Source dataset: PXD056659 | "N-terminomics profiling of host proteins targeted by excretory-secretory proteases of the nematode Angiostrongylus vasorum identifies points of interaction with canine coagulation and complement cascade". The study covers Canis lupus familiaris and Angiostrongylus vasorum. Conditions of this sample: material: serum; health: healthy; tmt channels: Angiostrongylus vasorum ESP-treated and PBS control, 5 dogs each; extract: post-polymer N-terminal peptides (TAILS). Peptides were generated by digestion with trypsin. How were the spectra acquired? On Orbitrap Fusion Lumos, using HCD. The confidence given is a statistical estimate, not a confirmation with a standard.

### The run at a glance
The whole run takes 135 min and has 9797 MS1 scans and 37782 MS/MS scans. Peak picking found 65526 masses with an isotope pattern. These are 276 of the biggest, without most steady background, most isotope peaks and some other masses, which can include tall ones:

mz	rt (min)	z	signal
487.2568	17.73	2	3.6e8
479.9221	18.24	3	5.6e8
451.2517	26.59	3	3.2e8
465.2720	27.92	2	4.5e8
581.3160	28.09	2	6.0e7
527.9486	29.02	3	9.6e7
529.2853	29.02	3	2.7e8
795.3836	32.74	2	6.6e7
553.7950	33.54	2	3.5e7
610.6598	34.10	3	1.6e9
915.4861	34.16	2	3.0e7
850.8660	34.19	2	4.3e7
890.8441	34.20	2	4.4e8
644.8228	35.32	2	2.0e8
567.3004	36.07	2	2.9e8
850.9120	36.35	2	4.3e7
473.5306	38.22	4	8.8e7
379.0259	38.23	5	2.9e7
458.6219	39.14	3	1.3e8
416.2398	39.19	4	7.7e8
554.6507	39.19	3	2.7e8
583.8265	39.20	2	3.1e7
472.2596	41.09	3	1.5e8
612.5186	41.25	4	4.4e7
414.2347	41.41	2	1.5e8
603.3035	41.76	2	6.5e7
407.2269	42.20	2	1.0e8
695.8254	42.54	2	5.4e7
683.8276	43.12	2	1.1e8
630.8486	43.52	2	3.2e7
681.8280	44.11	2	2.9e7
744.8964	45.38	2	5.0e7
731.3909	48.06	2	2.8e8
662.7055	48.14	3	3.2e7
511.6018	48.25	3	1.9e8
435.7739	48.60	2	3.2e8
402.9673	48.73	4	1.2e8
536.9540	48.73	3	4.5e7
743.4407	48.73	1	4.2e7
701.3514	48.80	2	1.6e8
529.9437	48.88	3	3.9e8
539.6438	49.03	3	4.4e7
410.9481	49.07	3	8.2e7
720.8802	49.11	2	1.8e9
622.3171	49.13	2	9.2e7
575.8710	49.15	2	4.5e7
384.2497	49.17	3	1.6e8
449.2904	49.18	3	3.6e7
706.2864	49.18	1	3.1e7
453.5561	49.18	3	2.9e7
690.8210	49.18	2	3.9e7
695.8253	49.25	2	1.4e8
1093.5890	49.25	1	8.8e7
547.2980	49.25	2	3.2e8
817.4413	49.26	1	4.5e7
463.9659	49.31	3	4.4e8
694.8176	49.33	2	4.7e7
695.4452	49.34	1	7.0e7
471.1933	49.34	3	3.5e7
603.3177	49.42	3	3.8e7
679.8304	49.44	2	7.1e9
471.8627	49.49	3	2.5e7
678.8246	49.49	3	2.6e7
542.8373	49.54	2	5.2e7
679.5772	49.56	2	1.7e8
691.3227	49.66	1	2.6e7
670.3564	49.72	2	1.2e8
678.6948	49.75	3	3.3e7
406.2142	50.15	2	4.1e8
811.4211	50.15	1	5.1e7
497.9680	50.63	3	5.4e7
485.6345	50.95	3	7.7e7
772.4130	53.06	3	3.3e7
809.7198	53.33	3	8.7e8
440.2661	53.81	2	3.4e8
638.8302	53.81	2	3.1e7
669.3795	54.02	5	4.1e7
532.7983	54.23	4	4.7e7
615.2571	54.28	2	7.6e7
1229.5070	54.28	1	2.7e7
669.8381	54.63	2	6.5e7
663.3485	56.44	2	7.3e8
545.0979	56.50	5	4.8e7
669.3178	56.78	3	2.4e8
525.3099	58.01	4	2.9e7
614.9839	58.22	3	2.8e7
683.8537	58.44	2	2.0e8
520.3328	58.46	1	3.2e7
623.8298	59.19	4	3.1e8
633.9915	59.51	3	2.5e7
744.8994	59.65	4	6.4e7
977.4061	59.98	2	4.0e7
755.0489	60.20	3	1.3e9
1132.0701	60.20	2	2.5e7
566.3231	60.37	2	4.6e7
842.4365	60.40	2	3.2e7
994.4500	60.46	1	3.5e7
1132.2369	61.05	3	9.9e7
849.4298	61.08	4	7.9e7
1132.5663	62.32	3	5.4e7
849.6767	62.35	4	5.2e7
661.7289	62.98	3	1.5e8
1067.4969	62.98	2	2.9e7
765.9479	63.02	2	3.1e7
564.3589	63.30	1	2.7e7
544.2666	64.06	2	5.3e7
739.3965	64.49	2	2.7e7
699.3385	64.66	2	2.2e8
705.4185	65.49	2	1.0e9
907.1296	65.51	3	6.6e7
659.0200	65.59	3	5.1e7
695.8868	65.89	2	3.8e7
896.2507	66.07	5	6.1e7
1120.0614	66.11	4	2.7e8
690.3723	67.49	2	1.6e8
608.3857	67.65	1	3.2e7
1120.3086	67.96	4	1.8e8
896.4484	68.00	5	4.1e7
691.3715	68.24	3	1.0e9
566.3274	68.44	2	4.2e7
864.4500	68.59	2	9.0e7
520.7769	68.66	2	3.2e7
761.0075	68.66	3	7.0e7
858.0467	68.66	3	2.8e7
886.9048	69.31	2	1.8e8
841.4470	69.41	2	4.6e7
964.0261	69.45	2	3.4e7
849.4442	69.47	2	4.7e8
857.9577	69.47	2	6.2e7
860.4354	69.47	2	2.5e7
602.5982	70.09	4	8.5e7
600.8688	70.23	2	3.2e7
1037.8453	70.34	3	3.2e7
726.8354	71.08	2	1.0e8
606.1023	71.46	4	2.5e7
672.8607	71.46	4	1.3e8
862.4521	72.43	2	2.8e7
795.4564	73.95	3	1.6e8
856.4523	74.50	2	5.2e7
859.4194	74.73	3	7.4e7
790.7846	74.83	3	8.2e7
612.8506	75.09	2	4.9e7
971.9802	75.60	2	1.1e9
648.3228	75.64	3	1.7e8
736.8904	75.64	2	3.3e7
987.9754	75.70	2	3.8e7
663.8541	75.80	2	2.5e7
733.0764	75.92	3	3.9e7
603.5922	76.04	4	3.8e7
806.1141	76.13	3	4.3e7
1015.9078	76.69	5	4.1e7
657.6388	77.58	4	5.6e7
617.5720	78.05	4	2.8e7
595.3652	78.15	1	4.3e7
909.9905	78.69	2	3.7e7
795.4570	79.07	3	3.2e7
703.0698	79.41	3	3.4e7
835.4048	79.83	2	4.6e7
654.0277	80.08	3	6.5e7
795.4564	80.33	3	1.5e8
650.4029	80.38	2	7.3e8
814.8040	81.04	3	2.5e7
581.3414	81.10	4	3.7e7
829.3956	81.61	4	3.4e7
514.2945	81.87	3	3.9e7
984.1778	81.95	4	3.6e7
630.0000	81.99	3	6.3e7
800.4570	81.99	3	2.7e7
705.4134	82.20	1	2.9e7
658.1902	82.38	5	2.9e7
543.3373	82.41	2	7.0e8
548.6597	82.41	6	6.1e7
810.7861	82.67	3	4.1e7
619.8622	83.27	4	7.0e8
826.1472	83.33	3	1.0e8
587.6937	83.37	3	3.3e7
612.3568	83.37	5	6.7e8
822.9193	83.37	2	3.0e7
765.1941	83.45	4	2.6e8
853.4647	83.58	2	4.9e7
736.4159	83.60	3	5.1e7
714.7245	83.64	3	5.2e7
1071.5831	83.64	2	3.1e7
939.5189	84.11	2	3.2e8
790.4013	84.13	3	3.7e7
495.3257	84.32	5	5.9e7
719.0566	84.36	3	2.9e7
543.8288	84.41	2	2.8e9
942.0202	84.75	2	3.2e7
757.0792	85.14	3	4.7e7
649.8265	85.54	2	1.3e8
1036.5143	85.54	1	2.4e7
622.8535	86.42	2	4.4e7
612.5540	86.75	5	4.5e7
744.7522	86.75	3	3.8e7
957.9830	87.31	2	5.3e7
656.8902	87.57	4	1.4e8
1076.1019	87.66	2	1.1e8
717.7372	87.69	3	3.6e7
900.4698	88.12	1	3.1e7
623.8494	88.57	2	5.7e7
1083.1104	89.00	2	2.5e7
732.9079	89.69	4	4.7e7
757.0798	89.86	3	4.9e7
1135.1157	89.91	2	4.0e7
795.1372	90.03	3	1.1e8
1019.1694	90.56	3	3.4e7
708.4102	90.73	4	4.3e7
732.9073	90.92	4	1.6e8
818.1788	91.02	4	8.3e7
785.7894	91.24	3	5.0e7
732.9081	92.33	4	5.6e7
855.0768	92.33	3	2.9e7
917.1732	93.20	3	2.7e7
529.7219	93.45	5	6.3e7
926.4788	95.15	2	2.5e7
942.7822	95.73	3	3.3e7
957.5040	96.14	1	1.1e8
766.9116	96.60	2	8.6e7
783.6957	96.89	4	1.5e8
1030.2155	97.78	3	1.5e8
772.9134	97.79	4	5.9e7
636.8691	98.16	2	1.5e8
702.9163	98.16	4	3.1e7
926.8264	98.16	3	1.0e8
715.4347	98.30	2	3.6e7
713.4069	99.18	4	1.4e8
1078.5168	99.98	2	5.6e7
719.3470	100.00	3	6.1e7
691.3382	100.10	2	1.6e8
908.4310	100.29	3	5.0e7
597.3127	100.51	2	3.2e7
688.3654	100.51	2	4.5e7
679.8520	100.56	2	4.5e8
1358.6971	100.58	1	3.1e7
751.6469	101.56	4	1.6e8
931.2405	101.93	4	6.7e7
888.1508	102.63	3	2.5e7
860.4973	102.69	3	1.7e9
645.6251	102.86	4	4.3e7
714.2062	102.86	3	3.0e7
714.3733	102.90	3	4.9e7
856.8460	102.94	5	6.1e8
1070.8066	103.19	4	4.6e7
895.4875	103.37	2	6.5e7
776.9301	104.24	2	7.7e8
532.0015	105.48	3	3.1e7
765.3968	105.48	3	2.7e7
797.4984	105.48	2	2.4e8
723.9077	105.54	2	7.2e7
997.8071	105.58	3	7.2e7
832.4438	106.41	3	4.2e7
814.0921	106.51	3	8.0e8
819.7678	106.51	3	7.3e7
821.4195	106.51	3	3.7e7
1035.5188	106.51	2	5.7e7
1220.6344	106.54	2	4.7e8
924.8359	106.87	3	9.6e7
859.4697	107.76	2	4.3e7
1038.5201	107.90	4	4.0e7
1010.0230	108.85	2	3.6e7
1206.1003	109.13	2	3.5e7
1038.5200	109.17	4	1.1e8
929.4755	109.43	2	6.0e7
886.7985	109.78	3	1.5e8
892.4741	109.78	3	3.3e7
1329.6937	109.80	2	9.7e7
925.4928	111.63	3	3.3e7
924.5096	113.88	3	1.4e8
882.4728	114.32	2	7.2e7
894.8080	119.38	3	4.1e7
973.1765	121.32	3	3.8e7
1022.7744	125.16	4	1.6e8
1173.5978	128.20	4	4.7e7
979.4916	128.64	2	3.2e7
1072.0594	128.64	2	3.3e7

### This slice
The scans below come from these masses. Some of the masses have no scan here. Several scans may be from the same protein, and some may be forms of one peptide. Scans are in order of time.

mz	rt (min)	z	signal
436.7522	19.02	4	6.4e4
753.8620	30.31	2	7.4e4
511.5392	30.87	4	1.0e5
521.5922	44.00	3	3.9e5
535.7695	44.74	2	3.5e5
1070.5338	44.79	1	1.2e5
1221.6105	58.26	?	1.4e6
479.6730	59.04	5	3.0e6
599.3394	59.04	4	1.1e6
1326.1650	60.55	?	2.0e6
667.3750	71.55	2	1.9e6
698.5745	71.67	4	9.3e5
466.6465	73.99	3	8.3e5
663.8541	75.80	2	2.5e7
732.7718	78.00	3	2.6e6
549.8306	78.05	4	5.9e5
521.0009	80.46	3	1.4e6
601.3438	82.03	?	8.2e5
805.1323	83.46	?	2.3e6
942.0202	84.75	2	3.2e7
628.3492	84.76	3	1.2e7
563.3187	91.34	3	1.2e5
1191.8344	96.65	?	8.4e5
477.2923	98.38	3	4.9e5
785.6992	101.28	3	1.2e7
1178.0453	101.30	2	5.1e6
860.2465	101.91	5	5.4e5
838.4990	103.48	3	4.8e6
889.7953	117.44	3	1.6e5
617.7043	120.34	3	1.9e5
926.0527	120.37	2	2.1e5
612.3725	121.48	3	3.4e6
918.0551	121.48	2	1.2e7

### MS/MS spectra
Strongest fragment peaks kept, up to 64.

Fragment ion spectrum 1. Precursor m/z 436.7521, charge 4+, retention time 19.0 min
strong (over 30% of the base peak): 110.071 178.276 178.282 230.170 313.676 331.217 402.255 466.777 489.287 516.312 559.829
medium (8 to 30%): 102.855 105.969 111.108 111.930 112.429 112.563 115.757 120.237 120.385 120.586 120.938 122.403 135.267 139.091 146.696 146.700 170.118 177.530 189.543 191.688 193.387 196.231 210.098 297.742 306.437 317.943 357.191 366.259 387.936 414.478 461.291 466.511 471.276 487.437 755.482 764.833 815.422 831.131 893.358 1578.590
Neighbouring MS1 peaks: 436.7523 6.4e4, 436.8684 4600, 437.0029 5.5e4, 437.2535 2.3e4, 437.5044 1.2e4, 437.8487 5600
Suggested sequence: [+229.1629]-TASHSVSK[+229.1629]QGQR
Confidence: 99%
Identified fragments:
m/z 110.071: immonium H
m/z 230.170: intact tag
m/z 313.676: b4^2+
m/z 331.217: b1
m/z 357.191: b5^2+
m/z 402.255: b2
m/z 461.291: a3
m/z 466.777: y6^2+
m/z 471.276: b3-18
m/z 489.287: b3
m/z 516.312: y7^2+
m/z 559.829: y8^2+

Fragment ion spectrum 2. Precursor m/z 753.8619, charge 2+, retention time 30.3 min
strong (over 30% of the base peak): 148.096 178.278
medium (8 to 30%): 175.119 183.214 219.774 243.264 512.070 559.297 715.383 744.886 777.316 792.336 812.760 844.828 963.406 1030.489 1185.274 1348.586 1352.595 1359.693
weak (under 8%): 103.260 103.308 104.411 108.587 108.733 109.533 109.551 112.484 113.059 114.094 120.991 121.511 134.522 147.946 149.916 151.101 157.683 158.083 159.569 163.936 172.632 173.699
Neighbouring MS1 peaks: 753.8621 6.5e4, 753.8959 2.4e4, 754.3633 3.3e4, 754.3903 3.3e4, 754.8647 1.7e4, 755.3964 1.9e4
Suggested sequence: [+229.1629]-SC[+57.0215]EADNGLGAQR
Confidence: 75%
Alternative assignments: another sequence or form 25%
Identified fragments:
m/z 175.119: y1
m/z 715.383: y7
m/z 792.336: b5
m/z 963.406: b7
m/z 1030.489: y10

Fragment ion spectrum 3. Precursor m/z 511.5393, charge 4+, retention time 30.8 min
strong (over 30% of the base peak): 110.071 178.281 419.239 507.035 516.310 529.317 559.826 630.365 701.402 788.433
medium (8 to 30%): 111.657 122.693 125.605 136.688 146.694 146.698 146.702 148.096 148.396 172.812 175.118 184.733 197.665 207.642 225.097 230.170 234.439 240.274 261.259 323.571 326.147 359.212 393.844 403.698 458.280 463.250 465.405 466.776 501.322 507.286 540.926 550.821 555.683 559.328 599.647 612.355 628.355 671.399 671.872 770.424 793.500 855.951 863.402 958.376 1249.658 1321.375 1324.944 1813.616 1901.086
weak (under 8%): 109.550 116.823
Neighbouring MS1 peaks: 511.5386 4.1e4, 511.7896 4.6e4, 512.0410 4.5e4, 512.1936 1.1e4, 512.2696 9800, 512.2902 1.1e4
Compared with scan 1, this peptide measures about 299.15 Da heavier. The peaks in common include scan 1's y6^2+, y7^2+ and y8^2+. Shifted by that mass, divided by the ion's charge: that scan's b1 to 630.365 (b4 here), b2 to 701.402 (b5 here), b3 to 788.433 (b6 here), b4^2+ to 463.250 (b7^2+ here).
Suggested sequence: [+229.1629]-EVATASHSVSK[+229.1629]QGQR
Confidence: 99%
Identified fragments:
m/z 110.071: immonium H
m/z 175.118: y1
m/z 225.097: int(SH)
m/z 230.170: intact tag
m/z 359.212: b1
m/z 419.239: y9^3+
m/z 458.280: b2
m/z 463.250: b7^2+
m/z 466.776: y6^2+
m/z 501.322: a3
m/z 507.035: prec-18^4+
m/z 507.286: prec-17^4+
m/z 516.310: y7^2+
m/z 529.317: b3
m/z 550.821: y8-18^2+
m/z 559.826: y8^2+
m/z 612.355: b4-18
m/z 628.355: y9^2+
m/z 630.365: b4
m/z 671.399: int(K[+229.1629]QGQ)
m/z 671.872: y10^2+
m/z 701.402: b5
m/z 770.424: b6-18
m/z 788.433: b6

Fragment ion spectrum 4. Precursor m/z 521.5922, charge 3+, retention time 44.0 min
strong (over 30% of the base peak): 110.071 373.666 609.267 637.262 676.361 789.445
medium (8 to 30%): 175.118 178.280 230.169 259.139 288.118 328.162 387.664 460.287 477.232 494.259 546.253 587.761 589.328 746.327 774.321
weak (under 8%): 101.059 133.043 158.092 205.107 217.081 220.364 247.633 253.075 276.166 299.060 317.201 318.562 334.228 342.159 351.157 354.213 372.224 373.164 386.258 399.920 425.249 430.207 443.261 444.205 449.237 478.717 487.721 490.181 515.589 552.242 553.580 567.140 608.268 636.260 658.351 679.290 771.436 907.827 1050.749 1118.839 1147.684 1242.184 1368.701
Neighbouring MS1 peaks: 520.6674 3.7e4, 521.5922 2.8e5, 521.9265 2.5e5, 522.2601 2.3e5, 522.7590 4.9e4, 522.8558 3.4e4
Suggested sequence: [+229.1629]-SC[+57.0215]C[+57.0215]HLSEALTR
Confidence: 99%
Identified fragments:
m/z 110.071: immonium H
m/z 133.043: immonium C(cam)
m/z 158.092: y1-17
m/z 175.118: y1
m/z 217.081: int(SE)
m/z 230.169: intact tag
m/z 259.139: y2-17
m/z 276.166: y2
m/z 288.118: int(SEA)
m/z 317.201: b1
m/z 372.224: y3-17
m/z 387.664: b4^2+
m/z 443.261: y4-17
m/z 444.205: b5^2+
m/z 449.237: a2
m/z 460.287: y4
m/z 477.232: b2
m/z 478.717: b6-18^2+
m/z 487.721: b6^2+
m/z 515.589: prec-18^3+
m/z 552.242: b7^2+
m/z 587.761: b8^2+
m/z 589.328: y5
m/z 609.267: a3
m/z 637.262: b3
m/z 658.351: y6-18
m/z 676.361: y6
m/z 746.327: a4
m/z 771.436: y7-18
m/z 774.321: b4
m/z 789.445: y7

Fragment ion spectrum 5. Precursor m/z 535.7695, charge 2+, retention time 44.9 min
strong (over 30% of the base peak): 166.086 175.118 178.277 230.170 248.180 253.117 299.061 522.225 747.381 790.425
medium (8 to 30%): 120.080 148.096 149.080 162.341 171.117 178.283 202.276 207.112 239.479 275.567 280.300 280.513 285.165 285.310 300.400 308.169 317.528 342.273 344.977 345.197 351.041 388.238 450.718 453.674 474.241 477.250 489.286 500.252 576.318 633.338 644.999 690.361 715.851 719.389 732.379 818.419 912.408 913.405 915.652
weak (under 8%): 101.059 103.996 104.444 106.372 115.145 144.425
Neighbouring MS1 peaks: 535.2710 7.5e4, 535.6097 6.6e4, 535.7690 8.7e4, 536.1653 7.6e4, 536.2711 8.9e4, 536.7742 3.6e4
Suggested sequence: [+229.1629]-SATSGGGASF
Confidence: 99%
Identified fragments:
m/z 120.080: immonium F
m/z 166.086: y1
m/z 230.170: intact tag
m/z 253.117: y2
m/z 388.238: b2
m/z 489.286: b3
m/z 576.318: b4
m/z 633.338: b5
m/z 690.361: b6
m/z 719.389: a7
m/z 747.381: b7
m/z 790.425: a8
m/z 818.419: b8

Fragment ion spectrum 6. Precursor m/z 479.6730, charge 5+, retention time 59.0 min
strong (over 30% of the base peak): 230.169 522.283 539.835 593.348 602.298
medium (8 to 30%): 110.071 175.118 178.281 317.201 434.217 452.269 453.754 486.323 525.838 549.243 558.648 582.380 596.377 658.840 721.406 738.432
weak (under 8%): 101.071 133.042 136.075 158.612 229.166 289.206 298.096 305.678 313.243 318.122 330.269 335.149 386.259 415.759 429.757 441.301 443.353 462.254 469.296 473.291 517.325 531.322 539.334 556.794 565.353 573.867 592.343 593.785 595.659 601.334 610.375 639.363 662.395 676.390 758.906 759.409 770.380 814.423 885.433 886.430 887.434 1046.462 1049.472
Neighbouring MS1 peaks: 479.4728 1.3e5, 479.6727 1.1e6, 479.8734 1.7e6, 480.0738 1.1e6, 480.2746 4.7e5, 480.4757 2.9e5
Suggested sequence: [+229.1629]-SYLQK[+229.1629]IC[+57.0215]HK[+229.1629]DVC[+57.0215]R
Confidence: 99%
Identified fragments:
m/z 101.071: immonium Q
m/z 110.071: immonium H
m/z 133.042: immonium C(cam)
m/z 136.075: immonium Y
m/z 175.118: y1
m/z 230.169: intact tag
m/z 289.206: a1
m/z 298.096: int(C[+57.0215]H)
m/z 317.201: b1
m/z 318.122: y2-17
m/z 335.149: y2
m/z 434.217: y3
m/z 452.269: a2
m/z 453.754: y5^2+
m/z 462.254: b2-18
m/z 473.291: int(K[+229.1629]D)
m/z 486.323: int(QK[+229.1629])
m/z 522.283: y6^2+
m/z 531.322: b5-17^2+
m/z 539.835: b5^2+
m/z 549.243: y4
m/z 558.648: y9^3+
m/z 565.353: a3
m/z 593.348: b3
m/z 593.785: y7-17^2+
m/z 596.377: b6^2+
m/z 601.334: y10^3+
m/z 602.298: y7^2+
m/z 658.840: y8^2+
m/z 676.390: b7^2+
m/z 721.406: b4
m/z 770.380: int(C[+57.0215]HK[+229.1629]D)

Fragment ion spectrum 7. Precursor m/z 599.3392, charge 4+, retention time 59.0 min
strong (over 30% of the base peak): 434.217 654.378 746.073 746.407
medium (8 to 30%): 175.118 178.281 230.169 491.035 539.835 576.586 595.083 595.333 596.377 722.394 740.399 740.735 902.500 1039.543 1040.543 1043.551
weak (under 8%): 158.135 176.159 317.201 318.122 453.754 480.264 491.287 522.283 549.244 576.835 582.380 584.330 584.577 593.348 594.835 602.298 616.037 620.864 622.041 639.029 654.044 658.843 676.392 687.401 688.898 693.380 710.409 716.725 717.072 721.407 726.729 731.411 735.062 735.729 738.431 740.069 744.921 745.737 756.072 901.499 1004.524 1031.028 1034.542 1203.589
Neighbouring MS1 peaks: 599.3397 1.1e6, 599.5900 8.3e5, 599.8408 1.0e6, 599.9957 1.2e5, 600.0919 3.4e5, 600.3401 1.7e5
Same neutral mass as scan 6, in a different charge state and at about the same time. Shared peaks include scan 6's b7^2+, y1, y3, y4, y5^2+, y6^2+, y7^2+ and y8^2+.
Suggested sequence: [+229.1629]-SYLQK[+229.1629]IC[+57.0215]HK[+229.1629]DVC[+57.0215]R
Confidence: 99%
Identified fragments:
m/z 175.118: y1
m/z 230.169: intact tag
m/z 317.201: b1
m/z 318.122: y2-17
m/z 434.217: y3
m/z 453.754: y5^2+
m/z 480.264: b2
m/z 522.283: y6^2+
m/z 539.835: b5^2+
m/z 549.244: y4
m/z 593.348: b3
m/z 594.835: prec-18^4+
m/z 595.083: prec-17^4+
m/z 595.333: prec-17^4+ 13C
m/z 596.377: b6^2+
m/z 602.298: y7^2+
m/z 616.037: b9^3+
m/z 639.029: y11^3+
m/z 654.378: b10^3+
m/z 658.843: y8^2+
m/z 676.392: b7^2+
m/z 687.401: b11^3+
m/z 693.380: y12^3+
m/z 721.407: b4
m/z 744.921: b8^2+
m/z 901.499: y10^2+
m/z 1043.551: y6
m/z 1203.589: y7

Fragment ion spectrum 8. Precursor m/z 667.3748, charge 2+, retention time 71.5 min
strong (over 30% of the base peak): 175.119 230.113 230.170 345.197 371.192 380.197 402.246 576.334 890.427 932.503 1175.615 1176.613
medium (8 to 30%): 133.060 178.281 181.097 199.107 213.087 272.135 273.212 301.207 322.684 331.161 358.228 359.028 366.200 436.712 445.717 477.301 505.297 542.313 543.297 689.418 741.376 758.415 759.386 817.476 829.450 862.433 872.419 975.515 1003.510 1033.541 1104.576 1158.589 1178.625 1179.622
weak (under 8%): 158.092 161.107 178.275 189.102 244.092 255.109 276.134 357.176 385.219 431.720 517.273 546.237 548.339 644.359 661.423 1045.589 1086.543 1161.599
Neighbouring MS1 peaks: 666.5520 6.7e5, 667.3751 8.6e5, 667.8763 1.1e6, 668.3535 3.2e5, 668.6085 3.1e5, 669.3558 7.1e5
Suggested sequence: [+229.1629]-AGFALQDINR
Confidence: 99%
Identified fragments:
m/z 158.092: y1-17
m/z 175.119: y1
m/z 230.170: intact tag
m/z 272.135: y2-17
m/z 273.212: a1
m/z 276.134: int(GFA)
m/z 301.207: b1
m/z 357.176: int(LQD)
m/z 358.228: b2
m/z 385.219: y3-17
m/z 402.246: y3
m/z 477.301: a3
m/z 505.297: b3
m/z 517.273: y4
m/z 548.339: a4
m/z 576.334: b4
m/z 661.423: a5
m/z 689.418: b5
m/z 758.415: y6
m/z 817.476: b6
m/z 829.450: y7
m/z 932.503: b7
m/z 1033.541: y9
m/z 1045.589: b8

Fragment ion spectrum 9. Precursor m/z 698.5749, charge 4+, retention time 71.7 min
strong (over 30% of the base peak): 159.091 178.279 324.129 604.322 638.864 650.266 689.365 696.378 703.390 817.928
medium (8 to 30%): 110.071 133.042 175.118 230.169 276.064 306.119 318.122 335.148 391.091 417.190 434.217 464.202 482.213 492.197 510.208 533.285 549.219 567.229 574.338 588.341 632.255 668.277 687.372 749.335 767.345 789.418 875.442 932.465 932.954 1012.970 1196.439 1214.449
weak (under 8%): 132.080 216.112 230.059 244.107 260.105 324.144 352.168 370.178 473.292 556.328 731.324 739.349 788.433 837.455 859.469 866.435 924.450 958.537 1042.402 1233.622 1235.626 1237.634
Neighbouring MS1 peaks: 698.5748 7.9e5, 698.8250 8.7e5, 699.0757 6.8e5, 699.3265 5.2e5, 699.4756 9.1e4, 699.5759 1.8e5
Suggested sequence: EGHWGTVC[+57.0215]DDGWDTK[+229.1629]DVAVVC[+57.0215]R
Confidence: 99%
Identified fragments:
m/z 110.071: immonium H
m/z 133.042: immonium C(cam)
m/z 159.091: immonium W
m/z 175.118: y1
m/z 216.112: int(WG-28)
m/z 230.169: intact tag
m/z 244.107: int(WG)
m/z 260.105: int(VC[+57.0215])
m/z 276.064: int(C[+57.0215]D)
m/z 306.119: b3-18
m/z 318.122: y2-17
m/z 324.129: b3
m/z 324.144: int(HW)
m/z 335.148: y2
m/z 391.091: int(C[+57.0215]DD)
m/z 417.190: y3-17
m/z 434.217: y3
m/z 473.292: int(K[+229.1629]D)
m/z 482.213: a4
m/z 492.197: b4-18
m/z 510.208: b4
m/z 533.285: y4
m/z 549.219: b5-18
m/z 556.328: int(DTK[+229.1629]-18)
m/z 567.229: b5
m/z 574.338: int(DTK[+229.1629])
m/z 588.341: y8^2+
m/z 604.322: y5
m/z 638.864: y9^2+
m/z 650.266: b6-18
m/z 668.277: b6
m/z 687.372: y10-18^2+
m/z 689.365: int(DTK[+229.1629]D)
m/z 696.378: y10^2+
m/z 703.390: y6
m/z 739.349: a7
m/z 749.335: b7-18
m/z 767.345: b7
m/z 789.418: y11^2+
m/z 817.928: y12^2+
m/z 866.435: y13-18^2+
m/z 875.442: y13^2+
m/z 924.450: y14-17^2+
m/z 932.954: y14^2+
m/z 1012.970: y15^2+
m/z 1042.402: b9
m/z 1196.439: b11-18
m/z 1214.449: b11

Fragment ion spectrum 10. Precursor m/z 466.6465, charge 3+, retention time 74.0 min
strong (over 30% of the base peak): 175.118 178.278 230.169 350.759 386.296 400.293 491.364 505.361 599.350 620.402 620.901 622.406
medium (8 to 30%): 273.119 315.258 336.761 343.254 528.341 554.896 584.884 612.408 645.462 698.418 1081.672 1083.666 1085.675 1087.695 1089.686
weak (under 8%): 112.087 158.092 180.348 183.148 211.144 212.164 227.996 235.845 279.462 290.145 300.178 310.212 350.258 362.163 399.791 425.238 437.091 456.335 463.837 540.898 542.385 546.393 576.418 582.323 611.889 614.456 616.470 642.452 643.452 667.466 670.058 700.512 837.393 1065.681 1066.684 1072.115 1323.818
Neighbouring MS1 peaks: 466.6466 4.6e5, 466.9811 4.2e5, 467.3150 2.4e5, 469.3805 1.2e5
Suggested sequence: [+229.1629]-LK[+229.1629]VPLVDR
Confidence: 99%
Identified fragments:
m/z 112.087: immonium R-17
m/z 158.092: y1-17
m/z 175.118: y1
m/z 230.169: intact tag
m/z 273.119: y2-17
m/z 290.145: y2
m/z 300.178: y5^2+
m/z 310.212: int(VPL)
m/z 315.258: a1
m/z 343.254: b1
m/z 350.759: b2^2+
m/z 400.293: b3^2+
m/z 425.238: int(PLVD)
m/z 505.361: b5^2+
m/z 528.341: y7^2+
m/z 554.896: b6^2+
m/z 582.323: y5-17
m/z 599.350: y5
m/z 612.408: b7^2+
m/z 667.466: int(K[+229.1629]VPL)
m/z 698.418: y6
m/z 700.512: b2

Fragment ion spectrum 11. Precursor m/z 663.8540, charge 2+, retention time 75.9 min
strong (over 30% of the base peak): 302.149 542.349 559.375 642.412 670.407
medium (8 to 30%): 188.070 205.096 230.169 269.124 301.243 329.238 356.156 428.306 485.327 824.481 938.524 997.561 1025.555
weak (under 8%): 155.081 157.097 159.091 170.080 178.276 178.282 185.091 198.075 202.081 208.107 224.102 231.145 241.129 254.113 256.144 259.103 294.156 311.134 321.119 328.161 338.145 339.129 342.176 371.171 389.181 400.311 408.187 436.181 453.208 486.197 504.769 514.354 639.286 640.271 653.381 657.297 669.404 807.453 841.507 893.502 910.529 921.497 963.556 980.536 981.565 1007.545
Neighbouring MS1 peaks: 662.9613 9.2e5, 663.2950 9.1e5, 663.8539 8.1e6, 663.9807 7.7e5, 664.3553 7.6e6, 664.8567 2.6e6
Suggested sequence: [+229.1629]-VVGGQPGNSPW
Confidence: 99%
Identified fragments:
m/z 155.081: int(PG)
m/z 157.097: int(VG)
m/z 159.091: immonium W
m/z 185.091: int(SP)
m/z 202.081: int(NS)
m/z 205.096: y1
m/z 230.169: intact tag
m/z 259.103: int(GNS)
m/z 269.124: int(PGN)
m/z 301.243: a1
m/z 302.149: y2
m/z 329.238: b1
m/z 342.176: int(VGGQ)
m/z 356.156: int(PGNS)
m/z 371.171: y3-18
m/z 389.181: y3
m/z 400.311: a2
m/z 428.306: b2
m/z 453.208: int(PGNSP)
m/z 485.327: b3
m/z 486.197: y4-17
m/z 514.354: a4
m/z 542.349: b4
m/z 639.286: y6-18
m/z 640.271: y6-17
m/z 642.412: a5
m/z 653.381: b5-17
m/z 657.297: y6
m/z 670.407: b5
m/z 807.453: b7-17
m/z 824.481: b7
m/z 910.529: a8
m/z 921.497: b8-17
m/z 938.524: b8
m/z 997.561: a9
m/z 1007.545: b9-18
m/z 1025.555: b9

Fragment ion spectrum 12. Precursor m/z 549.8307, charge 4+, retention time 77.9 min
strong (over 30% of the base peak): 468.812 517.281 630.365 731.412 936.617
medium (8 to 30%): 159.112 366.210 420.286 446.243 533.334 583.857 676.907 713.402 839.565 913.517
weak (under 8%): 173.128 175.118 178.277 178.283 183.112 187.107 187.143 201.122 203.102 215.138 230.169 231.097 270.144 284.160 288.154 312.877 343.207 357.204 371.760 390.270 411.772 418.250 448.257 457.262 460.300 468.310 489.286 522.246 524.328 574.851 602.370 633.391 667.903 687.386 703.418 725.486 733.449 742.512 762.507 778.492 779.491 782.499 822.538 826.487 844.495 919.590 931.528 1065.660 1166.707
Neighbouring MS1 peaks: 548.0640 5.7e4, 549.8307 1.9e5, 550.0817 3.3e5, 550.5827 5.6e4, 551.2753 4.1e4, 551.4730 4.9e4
Suggested sequence: [+229.1629]-SEAITLSVTEPPPK[+229.1629]IR
Confidence: 99%
Identified fragments:
m/z 159.112: int(SV-28)
m/z 173.128: int(LS-28)
m/z 175.118: y1
m/z 183.112: int(LS-18)
m/z 187.107: int(SV)
m/z 187.143: int(IT-28)
m/z 201.122: int(LS)
m/z 203.102: int(TE-28)
m/z 215.138: int(IT)
m/z 230.169: intact tag
m/z 231.097: int(TE)
m/z 270.144: int(SVT-18)
m/z 288.154: int(SVT)
m/z 312.877: y6^3+
m/z 371.760: y4^2+
m/z 411.772: y5-17^2+
m/z 418.250: a2
m/z 420.286: y5^2+
m/z 446.243: b2
m/z 460.300: y6-17^2+
m/z 468.812: y6^2+
m/z 489.286: a3
m/z 517.281: b3
m/z 524.328: y7-18^2+
m/z 533.334: y7^2+
m/z 574.851: y8-18^2+
m/z 583.857: y8^2+
m/z 602.370: a4
m/z 630.365: b4
m/z 633.391: y9^2+
m/z 667.903: y10-18^2+
m/z 676.907: y10^2+
m/z 703.418: a5
m/z 713.402: b5-18
m/z 725.486: y4-17
m/z 731.412: b5
m/z 733.449: y11^2+
m/z 742.512: y4
m/z 762.507: int(PPPK[+229.1629]I)
m/z 822.538: y5-17
m/z 826.487: b6-18
m/z 839.565: y5
m/z 844.495: b6
m/z 913.517: b7-18
m/z 919.590: y6-17
m/z 931.528: b7
m/z 936.617: y6
m/z 1065.660: y7
m/z 1166.707: y8

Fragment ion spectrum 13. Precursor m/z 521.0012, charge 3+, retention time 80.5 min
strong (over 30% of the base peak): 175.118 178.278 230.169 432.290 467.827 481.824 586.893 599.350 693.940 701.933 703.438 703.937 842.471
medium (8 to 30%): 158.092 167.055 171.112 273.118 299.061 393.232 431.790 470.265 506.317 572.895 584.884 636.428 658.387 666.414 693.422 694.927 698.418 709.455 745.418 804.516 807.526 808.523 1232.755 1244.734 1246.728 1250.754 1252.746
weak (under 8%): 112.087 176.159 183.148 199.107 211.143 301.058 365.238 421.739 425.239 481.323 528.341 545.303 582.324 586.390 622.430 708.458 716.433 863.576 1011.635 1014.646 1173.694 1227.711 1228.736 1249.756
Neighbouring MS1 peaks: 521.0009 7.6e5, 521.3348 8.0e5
Compared with scan 10, the neutral mass is about 163.06 Da heavier. Shared peaks include that scan's y1, y5, y6 and y7^2+. Moved by the same mass, divided by the ion's charge: that scan's b1 to 506.317 (b2 here), b2 to 863.576 (b3 here), b2^2+ to 432.290 (b3^2+ here), b3^2+ to 481.824 (b4^2+ here), b5^2+ to 586.893 (b6^2+ here).
Suggested sequence: [+229.1629]-YLK[+229.1629]VPLVDR
Confidence: 99%
Identified fragments:
m/z 112.087: immonium R-17
m/z 158.092: y1-17
m/z 175.118: y1
m/z 230.169: intact tag
m/z 273.118: y2-17
m/z 365.238: a1
m/z 393.232: b1
m/z 425.239: int(PLVD)
m/z 432.290: b3^2+
m/z 481.824: b4^2+
m/z 506.317: b2
m/z 528.341: y7^2+
m/z 582.324: y5-17
m/z 584.884: y8^2+
m/z 586.893: b6^2+
m/z 599.350: y5
m/z 636.428: b7^2+
m/z 693.940: b8^2+
m/z 698.418: y6
m/z 863.576: b3

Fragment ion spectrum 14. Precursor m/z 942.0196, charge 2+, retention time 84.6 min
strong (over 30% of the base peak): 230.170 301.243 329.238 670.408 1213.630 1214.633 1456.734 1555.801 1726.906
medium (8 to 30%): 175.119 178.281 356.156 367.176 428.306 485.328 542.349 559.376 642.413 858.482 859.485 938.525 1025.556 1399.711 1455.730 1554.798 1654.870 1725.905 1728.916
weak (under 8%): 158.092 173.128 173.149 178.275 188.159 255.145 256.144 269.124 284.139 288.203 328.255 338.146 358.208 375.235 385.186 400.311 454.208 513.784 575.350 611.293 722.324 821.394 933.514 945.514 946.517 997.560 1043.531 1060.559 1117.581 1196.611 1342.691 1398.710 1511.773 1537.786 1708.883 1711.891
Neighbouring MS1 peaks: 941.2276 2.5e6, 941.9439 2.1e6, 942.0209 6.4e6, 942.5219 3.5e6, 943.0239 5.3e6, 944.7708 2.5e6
Relative to scan 11, this peptide measures about 556.33 Da heavier. Shared peaks include scan 11's b1, b2, b3, b4, b5, b8 and b9. Moved by the same mass: scan 11's y2 to 858.482 (y7 here), y3 to 945.514 (y8 here), y6 to 1213.630 (y11 here).
Suggested sequence: [+229.1629]-VVGGQPGNSPWTVSLR
Confidence: 99%
Identified fragments:
m/z 158.092: y1-17
m/z 175.119: y1
m/z 230.170: intact tag
m/z 256.144: int(PW-28)
m/z 269.124: int(PGN)
m/z 284.139: int(PW)
m/z 288.203: y2
m/z 301.243: a1
m/z 329.238: b1
m/z 356.156: int(PGNS)
m/z 358.208: y3-17
m/z 367.176: int(PWT-18)
m/z 375.235: y3
m/z 385.186: int(PWT)
m/z 400.311: a2
m/z 428.306: b2
m/z 485.328: b3
m/z 542.349: b4
m/z 575.350: y5
m/z 642.413: a5
m/z 670.408: b5
m/z 858.482: y7
m/z 859.485: y7 13C
m/z 933.514: prec-17^2+
m/z 938.525: b8
m/z 945.514: y8
m/z 946.517: y8 13C
m/z 997.560: a9
m/z 1025.556: b9
m/z 1196.611: y11-17
m/z 1213.630: y11
m/z 1398.710: y13
m/z 1455.730: y14
m/z 1537.786: y15-17
m/z 1554.798: y15

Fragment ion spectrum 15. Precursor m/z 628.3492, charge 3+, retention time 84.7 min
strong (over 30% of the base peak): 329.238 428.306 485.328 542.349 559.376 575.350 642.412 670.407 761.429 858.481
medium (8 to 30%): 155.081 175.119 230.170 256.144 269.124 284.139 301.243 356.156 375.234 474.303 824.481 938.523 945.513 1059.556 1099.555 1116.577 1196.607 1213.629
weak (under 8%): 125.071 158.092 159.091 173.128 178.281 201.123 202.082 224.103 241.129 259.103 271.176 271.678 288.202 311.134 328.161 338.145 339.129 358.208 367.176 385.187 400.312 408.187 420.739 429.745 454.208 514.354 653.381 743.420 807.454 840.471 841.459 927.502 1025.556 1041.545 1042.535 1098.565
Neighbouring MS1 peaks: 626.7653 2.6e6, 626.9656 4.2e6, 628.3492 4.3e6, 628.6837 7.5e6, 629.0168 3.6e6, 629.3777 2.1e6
The same neutral mass as scan 14, at another charge and at about the same time. Shared peaks include that scan's b9, y1, y2, y3, y5, y7, y8 and y11.
Suggested sequence: [+229.1629]-VVGGQPGNSPWTVSLR
Confidence: 99%
Identified fragments:
m/z 155.081: int(PG)
m/z 158.092: y1-17
m/z 159.091: immonium W
m/z 173.128: int(TV-28)
m/z 175.119: y1
m/z 201.123: int(TV)
m/z 202.082: int(NS)
m/z 230.170: intact tag
m/z 256.144: int(PW-28)
m/z 259.103: int(GNS)
m/z 269.124: int(PGN)
m/z 271.176: y2-17
m/z 284.139: int(PW)
m/z 288.202: y2
m/z 301.243: a1
m/z 329.238: b1
m/z 356.156: int(PGNS)
m/z 358.208: y3-17
m/z 367.176: int(PWT-18)
m/z 375.234: y3
m/z 385.187: int(PWT)
m/z 400.312: a2
m/z 420.739: y7-18^2+
m/z 428.306: b2
m/z 429.745: y7^2+
m/z 474.303: y4
m/z 485.328: b3
m/z 514.354: a4
m/z 542.349: b4
m/z 575.350: y5
m/z 642.412: a5
m/z 653.381: b5-17
m/z 670.407: b5
m/z 743.420: y6-18
m/z 761.429: y6
m/z 807.454: b7-17
m/z 824.481: b7
m/z 840.471: y7-18
m/z 841.459: y7-17
m/z 858.481: y7
m/z 927.502: y8-18
m/z 938.523: b8
m/z 945.513: y8
m/z 1025.556: b9
m/z 1041.545: y9-18
m/z 1042.535: y9-17
m/z 1059.556: y9
m/z 1098.565: y10-18
m/z 1099.555: y10-17
m/z 1116.577: y10
m/z 1196.607: y11-17
m/z 1213.629: y11

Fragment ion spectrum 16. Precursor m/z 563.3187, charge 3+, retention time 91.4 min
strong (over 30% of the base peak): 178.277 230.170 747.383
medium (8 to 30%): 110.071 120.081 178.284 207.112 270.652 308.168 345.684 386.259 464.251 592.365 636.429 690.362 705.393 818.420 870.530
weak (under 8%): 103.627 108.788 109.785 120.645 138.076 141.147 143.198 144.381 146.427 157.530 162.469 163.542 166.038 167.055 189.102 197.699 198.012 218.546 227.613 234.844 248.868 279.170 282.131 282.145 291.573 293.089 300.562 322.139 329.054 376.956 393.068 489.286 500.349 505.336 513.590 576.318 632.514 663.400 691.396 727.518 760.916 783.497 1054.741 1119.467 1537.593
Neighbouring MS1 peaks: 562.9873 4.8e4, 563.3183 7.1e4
Relative to scan 5, the neutral mass is about 617.41 Da heavier. Shared peaks include that scan's b3, b4, b6, b7 and b8. Shifted by that mass: that scan's y1 to 783.497 (y4 here), y2 to 870.530 (y5 here).
Suggested sequence: [+229.1629]-SATSGGGASFK[+229.1629]LF
Confidence: 99%
Identified fragments:
m/z 120.081: immonium F
m/z 230.170: intact tag
m/z 279.170: y2
m/z 489.286: b3
m/z 576.318: b4
m/z 592.365: int(SFK[+229.1629])
m/z 636.429: y3
m/z 663.400: int(ASFK[+229.1629])
m/z 690.362: b6
m/z 705.393: b11^2+
m/z 747.383: b7
m/z 783.497: y4
m/z 818.420: b8
m/z 870.530: y5

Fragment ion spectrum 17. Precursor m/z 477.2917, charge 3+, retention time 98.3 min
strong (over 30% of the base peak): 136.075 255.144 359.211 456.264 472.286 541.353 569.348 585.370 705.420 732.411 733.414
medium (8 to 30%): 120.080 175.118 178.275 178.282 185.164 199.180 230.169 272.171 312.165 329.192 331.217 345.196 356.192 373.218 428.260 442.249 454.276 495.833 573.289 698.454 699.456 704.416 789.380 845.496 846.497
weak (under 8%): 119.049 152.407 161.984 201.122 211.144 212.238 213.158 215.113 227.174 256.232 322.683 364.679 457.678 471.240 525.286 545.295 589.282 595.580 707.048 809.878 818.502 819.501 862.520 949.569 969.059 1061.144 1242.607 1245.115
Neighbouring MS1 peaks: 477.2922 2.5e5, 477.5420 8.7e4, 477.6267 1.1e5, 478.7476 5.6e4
Suggested sequence: [+229.1629]-EPLYILVTPR
Confidence: 99%
Identified fragments:
m/z 136.075: immonium Y
m/z 175.118: y1
m/z 185.164: int(LV-28)
m/z 199.180: int(IL-28)
m/z 201.122: int(VT)
m/z 211.144: int(PL)
m/z 213.158: int(LV)
m/z 227.174: int(IL)
m/z 230.169: intact tag
m/z 255.144: y2-17
m/z 272.171: y2
m/z 331.217: a1
m/z 356.192: y3-17
m/z 359.211: b1
m/z 373.218: y3
m/z 454.276: y4-18
m/z 456.264: b2
m/z 472.286: y4
m/z 541.353: a3
m/z 569.348: b3
m/z 585.370: y5
m/z 698.454: y6
m/z 704.416: a4
m/z 732.411: b4
m/z 845.496: b5

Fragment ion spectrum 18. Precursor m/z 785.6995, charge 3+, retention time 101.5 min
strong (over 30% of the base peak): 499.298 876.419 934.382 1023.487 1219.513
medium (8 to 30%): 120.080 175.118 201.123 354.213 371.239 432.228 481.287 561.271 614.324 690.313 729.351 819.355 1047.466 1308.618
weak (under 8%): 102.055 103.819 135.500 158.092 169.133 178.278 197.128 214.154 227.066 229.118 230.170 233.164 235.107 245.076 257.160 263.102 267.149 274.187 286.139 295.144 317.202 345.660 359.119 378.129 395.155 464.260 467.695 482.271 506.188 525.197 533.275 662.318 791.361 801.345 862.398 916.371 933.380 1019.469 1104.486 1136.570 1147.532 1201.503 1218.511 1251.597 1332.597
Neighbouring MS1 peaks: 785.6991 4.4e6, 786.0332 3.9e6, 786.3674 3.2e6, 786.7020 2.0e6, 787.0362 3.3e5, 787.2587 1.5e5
Suggested sequence: [+229.1629]-SDEEEDLGDIFFDDQPVR
Confidence: 99%
Identified fragments:
m/z 102.055: immonium E
m/z 120.080: immonium F
m/z 158.092: y1-17
m/z 169.133: int(PV-28)
m/z 175.118: y1
m/z 197.128: int(PV)
m/z 201.123: int(DL-28)
m/z 227.066: int(DE-18)
m/z 229.118: int(DL)
m/z 230.170: intact tag
m/z 235.107: int(FD-28)
m/z 245.076: int(DE)
m/z 257.160: y2-17
m/z 263.102: int(FD)
m/z 267.149: int(FF-28)
m/z 274.187: y2
m/z 286.139: int(DLG)
m/z 295.144: int(FF)
m/z 317.202: b1
m/z 354.213: y3-17
m/z 359.119: int(DDQ)
m/z 371.239: y3
m/z 378.129: int(FDD)
m/z 432.228: b2
m/z 481.287: y4-18
m/z 482.271: y4-17
m/z 499.298: y4
m/z 506.188: int(FDDQ)
m/z 525.197: int(FFDD)
m/z 533.275: a3
m/z 561.271: b3
m/z 614.324: y5
m/z 662.318: a4
m/z 690.313: b4
m/z 729.351: y6
m/z 791.361: a5
m/z 801.345: b5-18
m/z 819.355: b5
m/z 876.419: y7
m/z 916.371: b6-18
m/z 934.382: b6
m/z 1019.469: a7
m/z 1023.487: y8
m/z 1047.466: b7
m/z 1104.486: b8
m/z 1136.570: y9
m/z 1201.503: b9-18
m/z 1219.513: b9
m/z 1251.597: y10
m/z 1308.618: y11
m/z 1332.597: b10

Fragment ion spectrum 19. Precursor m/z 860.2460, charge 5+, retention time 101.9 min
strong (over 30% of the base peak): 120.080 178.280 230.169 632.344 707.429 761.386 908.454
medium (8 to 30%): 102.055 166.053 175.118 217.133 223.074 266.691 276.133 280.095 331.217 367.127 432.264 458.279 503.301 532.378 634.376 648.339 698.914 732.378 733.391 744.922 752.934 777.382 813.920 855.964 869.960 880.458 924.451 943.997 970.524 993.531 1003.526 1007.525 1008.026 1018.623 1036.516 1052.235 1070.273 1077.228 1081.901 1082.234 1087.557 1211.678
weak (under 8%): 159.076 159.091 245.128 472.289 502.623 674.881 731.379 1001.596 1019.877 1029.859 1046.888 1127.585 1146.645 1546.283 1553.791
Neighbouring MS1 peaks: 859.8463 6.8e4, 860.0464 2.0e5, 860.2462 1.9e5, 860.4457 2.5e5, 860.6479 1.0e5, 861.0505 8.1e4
Suggested sequence: none found

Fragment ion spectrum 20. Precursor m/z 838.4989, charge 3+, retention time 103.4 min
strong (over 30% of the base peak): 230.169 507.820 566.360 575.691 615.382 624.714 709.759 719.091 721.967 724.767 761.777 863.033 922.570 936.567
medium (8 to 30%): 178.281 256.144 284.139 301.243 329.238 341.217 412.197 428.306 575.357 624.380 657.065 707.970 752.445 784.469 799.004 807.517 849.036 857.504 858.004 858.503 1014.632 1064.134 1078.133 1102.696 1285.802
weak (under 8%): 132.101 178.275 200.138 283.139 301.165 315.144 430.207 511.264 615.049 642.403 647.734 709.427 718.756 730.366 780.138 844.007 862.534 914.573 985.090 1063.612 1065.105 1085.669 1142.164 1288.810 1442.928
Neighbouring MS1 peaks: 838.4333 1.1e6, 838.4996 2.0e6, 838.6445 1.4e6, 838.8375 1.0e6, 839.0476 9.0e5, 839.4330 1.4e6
Suggested sequence: [+229.1629]-VVGGK[+229.1629]DAK[+229.1629]PGQFPWQVL
Confidence: 99%
Identified fragments:
m/z 132.101: y1
m/z 230.169: intact tag
m/z 283.139: int(PGQ)
m/z 301.243: a1
m/z 329.238: b1
m/z 341.217: y3-18
m/z 412.197: int(PWQ)
m/z 428.306: b2
m/z 430.207: int(PGQF)
m/z 507.820: b6^2+
m/z 511.264: int(PWQV)
m/z 721.967: b8^2+
m/z 799.004: b10^2+
m/z 863.033: b11^2+
m/z 936.567: b12^2+
m/z 985.090: b13^2+
m/z 1014.632: b6
m/z 1078.133: b14^2+
m/z 1085.669: b7
m/z 1142.164: b15^2+
m/z 1442.928: b8

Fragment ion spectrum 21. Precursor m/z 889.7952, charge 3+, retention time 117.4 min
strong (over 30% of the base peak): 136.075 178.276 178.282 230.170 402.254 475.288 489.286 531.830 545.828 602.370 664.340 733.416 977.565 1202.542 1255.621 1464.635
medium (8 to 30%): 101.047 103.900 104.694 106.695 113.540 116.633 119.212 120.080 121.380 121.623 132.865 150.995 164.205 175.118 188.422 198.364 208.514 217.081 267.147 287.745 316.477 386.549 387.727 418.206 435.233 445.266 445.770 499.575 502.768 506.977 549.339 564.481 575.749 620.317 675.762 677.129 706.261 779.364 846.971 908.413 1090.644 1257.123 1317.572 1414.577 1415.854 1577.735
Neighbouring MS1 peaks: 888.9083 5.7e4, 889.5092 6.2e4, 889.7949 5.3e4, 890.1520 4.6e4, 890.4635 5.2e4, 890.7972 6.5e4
Suggested sequence: [+229.1629]-TK[+229.1629]DSSILFDFFEDTQPYR
Confidence: 99%
Identified fragments:
m/z 120.080: immonium F
m/z 136.075: immonium Y
m/z 175.118: y1
m/z 217.081: int(DT)
m/z 230.170: intact tag
m/z 402.254: b3^2+
m/z 418.206: y3-17
m/z 435.233: y3
m/z 445.770: b4^2+
m/z 489.286: b5^2+
m/z 545.828: b6^2+
m/z 602.370: b7^2+
m/z 664.340: y5
m/z 733.416: b9^2+
m/z 779.364: y6
m/z 908.413: y7
m/z 977.565: b5
m/z 1090.644: b6
m/z 1202.542: y9
m/z 1317.572: y10
m/z 1464.635: y11
m/z 1577.735: y12

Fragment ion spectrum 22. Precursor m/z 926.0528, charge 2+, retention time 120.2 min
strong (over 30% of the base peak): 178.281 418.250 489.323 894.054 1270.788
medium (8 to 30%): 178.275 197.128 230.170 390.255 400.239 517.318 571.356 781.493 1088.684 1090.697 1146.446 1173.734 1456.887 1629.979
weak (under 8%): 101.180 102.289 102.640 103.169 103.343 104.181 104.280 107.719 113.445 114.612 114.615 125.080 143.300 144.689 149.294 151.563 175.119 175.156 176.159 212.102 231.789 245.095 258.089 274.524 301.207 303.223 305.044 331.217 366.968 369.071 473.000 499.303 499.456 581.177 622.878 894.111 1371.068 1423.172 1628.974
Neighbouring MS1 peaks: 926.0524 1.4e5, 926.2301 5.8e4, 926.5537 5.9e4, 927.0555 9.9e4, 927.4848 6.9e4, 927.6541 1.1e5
Suggested sequence: [+229.1629]-TSVPM[+15.9949]PVLPLPVLSR
Confidence: 99%
Identified fragments:
m/z 175.119: y1
m/z 230.170: intact tag
m/z 303.223: a1
m/z 331.217: b1
m/z 390.255: a2
m/z 400.239: b2-18
m/z 418.250: b2
m/z 489.323: a3
m/z 499.303: b3-18
m/z 517.318: b3
m/z 571.356: y5
m/z 781.493: y7
m/z 894.054: prec-64^2+
m/z 1090.697: y10
m/z 1173.734: y11-64
m/z 1270.788: y12-64
m/z 1456.887: y14-64

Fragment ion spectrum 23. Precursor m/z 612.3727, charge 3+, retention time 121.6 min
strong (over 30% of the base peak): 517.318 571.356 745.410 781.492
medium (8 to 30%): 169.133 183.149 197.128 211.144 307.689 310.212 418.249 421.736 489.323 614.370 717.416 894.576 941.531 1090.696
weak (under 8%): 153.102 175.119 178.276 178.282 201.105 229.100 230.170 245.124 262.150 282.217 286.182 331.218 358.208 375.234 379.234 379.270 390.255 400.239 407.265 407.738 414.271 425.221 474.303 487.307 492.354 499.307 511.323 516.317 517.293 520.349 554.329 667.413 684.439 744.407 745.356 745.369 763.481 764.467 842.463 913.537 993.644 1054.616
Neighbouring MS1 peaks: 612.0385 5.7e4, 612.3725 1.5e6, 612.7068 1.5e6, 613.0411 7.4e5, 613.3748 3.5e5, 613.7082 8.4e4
Compared with scan 22, the neutral mass is about 15.99 Da lighter. The peaks in common include that scan's b1, b2, b3, y1, y5, y7 and y10.
Suggested sequence: [+229.1629]-TSVPMPVLPLPVLSR
Confidence: 99%
Identified fragments:
m/z 169.133: int(VP-28)
m/z 175.119: y1
m/z 183.149: int(LP-28)
m/z 197.128: int(VP)
m/z 201.105: int(PM-28)
m/z 211.144: int(LP)
m/z 229.100: int(PM)
m/z 230.170: intact tag
m/z 245.124: y2-17
m/z 262.150: y2
m/z 286.182: y5^2+
m/z 310.212: int(PVL)
m/z 331.218: b1
m/z 358.208: y3-17
m/z 375.234: y3
m/z 390.255: a2
m/z 400.239: b2-18
m/z 407.265: int(PVLP)
m/z 418.249: b2
m/z 425.221: int(VPMP)
m/z 474.303: y4
m/z 489.323: a3
m/z 499.307: b3-18
m/z 517.318: b3
m/z 520.349: int(PVLPL)
m/z 554.329: y5-17
m/z 571.356: y5
m/z 614.370: b4
m/z 667.413: y6-17
m/z 684.439: y6
m/z 717.416: a5
m/z 745.410: b5
m/z 763.481: y7-18
m/z 764.467: y7-17
m/z 781.492: y7
m/z 842.463: b6
m/z 894.576: y8
m/z 913.537: a7
m/z 941.531: b7
m/z 993.644: y9
m/z 1054.616: b8
m/z 1090.696: y10

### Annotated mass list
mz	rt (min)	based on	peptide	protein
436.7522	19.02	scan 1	[+229.1629]-TASHSVSK[+229.1629]QGQR	Fc receptor like 2 (A0A8C0YZN7)
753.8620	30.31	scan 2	[+229.1629]-SC[+57.0215]EADNGLGAQR (uncertain)	Fc receptor like 2 (A0A8C0YZN7), if the peptide is right
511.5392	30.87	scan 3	[+229.1629]-EVATASHSVSK[+229.1629]QGQR	Fc receptor like 2 (A0A8C0YZN7)
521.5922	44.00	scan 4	[+229.1629]-SC[+57.0215]C[+57.0215]HLSEALTR	Complement C3 (A0A8C0P4C6)
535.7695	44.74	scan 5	[+229.1629]-SATSGGGASF	Fc receptor like 2 (A0A8C0YZN7)
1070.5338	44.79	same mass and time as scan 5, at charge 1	[+229.1629]-SATSGGGASF	Fc receptor like 2 (A0A8C0YZN7)
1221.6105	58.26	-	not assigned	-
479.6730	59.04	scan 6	[+229.1629]-SYLQK[+229.1629]IC[+57.0215]HK[+229.1629]DVC[+57.0215]R	Complement C3 (A0A8C0P4C6)
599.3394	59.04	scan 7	[+229.1629]-SYLQK[+229.1629]IC[+57.0215]HK[+229.1629]DVC[+57.0215]R	Complement C3 (A0A8C0P4C6)
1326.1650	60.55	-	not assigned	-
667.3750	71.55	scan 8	[+229.1629]-AGFALQDINR	FETUB
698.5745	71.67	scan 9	EGHWGTVC[+57.0215]DDGWDTK[+229.1629]DVAVVC[+57.0215]R	Fc receptor like 2 (A0A8C0YZN7)
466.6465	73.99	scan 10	[+229.1629]-LK[+229.1629]VPLVDR	F9
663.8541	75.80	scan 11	[+229.1629]-VVGGQPGNSPW	MST1
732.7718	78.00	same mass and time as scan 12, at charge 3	[+229.1629]-SEAITLSVTEPPPK[+229.1629]IR	Fc receptor like 2 (A0A8C0YZN7)
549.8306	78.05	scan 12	[+229.1629]-SEAITLSVTEPPPK[+229.1629]IR	Fc receptor like 2 (A0A8C0YZN7)
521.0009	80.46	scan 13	[+229.1629]-YLK[+229.1629]VPLVDR	F9
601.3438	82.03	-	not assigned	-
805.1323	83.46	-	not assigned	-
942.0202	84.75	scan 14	[+229.1629]-VVGGQPGNSPWTVSLR	MST1
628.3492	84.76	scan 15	[+229.1629]-VVGGQPGNSPWTVSLR	MST1
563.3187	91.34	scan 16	[+229.1629]-SATSGGGASFK[+229.1629]LF	Fc receptor like 2 (A0A8C0YZN7)
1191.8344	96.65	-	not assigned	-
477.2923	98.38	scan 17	[+229.1629]-EPLYILVTPR	Complement C3 (A0A8C0P4C6)
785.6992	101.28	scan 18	[+229.1629]-SDEEEDLGDIFFDDQPVR	Complement C3 (A0A8C0P4C6)
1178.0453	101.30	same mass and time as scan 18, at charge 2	[+229.1629]-SDEEEDLGDIFFDDQPVR	Complement C3 (A0A8C0P4C6)
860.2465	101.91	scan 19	not assigned	-
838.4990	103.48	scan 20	[+229.1629]-VVGGK[+229.1629]DAK[+229.1629]PGQFPWQVL	F9
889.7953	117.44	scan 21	[+229.1629]-TK[+229.1629]DSSILFDFFEDTQPYR	FETUB
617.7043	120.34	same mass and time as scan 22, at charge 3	[+229.1629]-TSVPM[+15.9949]PVLPLPVLSR	FETUB
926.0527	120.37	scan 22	[+229.1629]-TSVPM[+15.9949]PVLPLPVLSR	FETUB
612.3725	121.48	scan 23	[+229.1629]-TSVPMPVLPLPVLSR	FETUB
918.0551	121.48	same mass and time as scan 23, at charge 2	[+229.1629]-TSVPMPVLPLPVLSR	FETUB

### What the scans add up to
- Scans 1, 3, 5, 9, 12 and 16: 6 peptides of Fc receptor like 2 (LOC490399, A0A8C0YZN7, Canis lupus). These scans cover residues 220-234, 387-399, 421-436 and 453-474 of its 543 residues. Scan 2 may belong here too.
- Scans 4, 6, 7, 17 and 18: 4 peptides of Complement C3 (LOC484960, A0A8C0P4C6, Canis lupus). These scans cover residues 22-31, 731-741, 753-770 and 1499-1511 of its 1662 residues.
- Scans 8, 21, 22 and 23: 3 peptides of Histidine-rich glycoprotein (FETUB, A0A8C0NY37, Canis lupus). These scans cover residues 19-33, 44-53 and 308-325 of its 670 residues.
- Scans 10, 13 and 20: 3 peptides of Coagulation factor IX (F9, P19540, Canis lupus). These scans cover residues 218-234 and 362-370 of its 452 residues.
- Scans 11, 14 and 15: 2 peptides of Hepatocyte growth factor-like protein (MST1, A0A8C0T252, Canis lupus). These scans cover residues 498-513 of its 725 residues.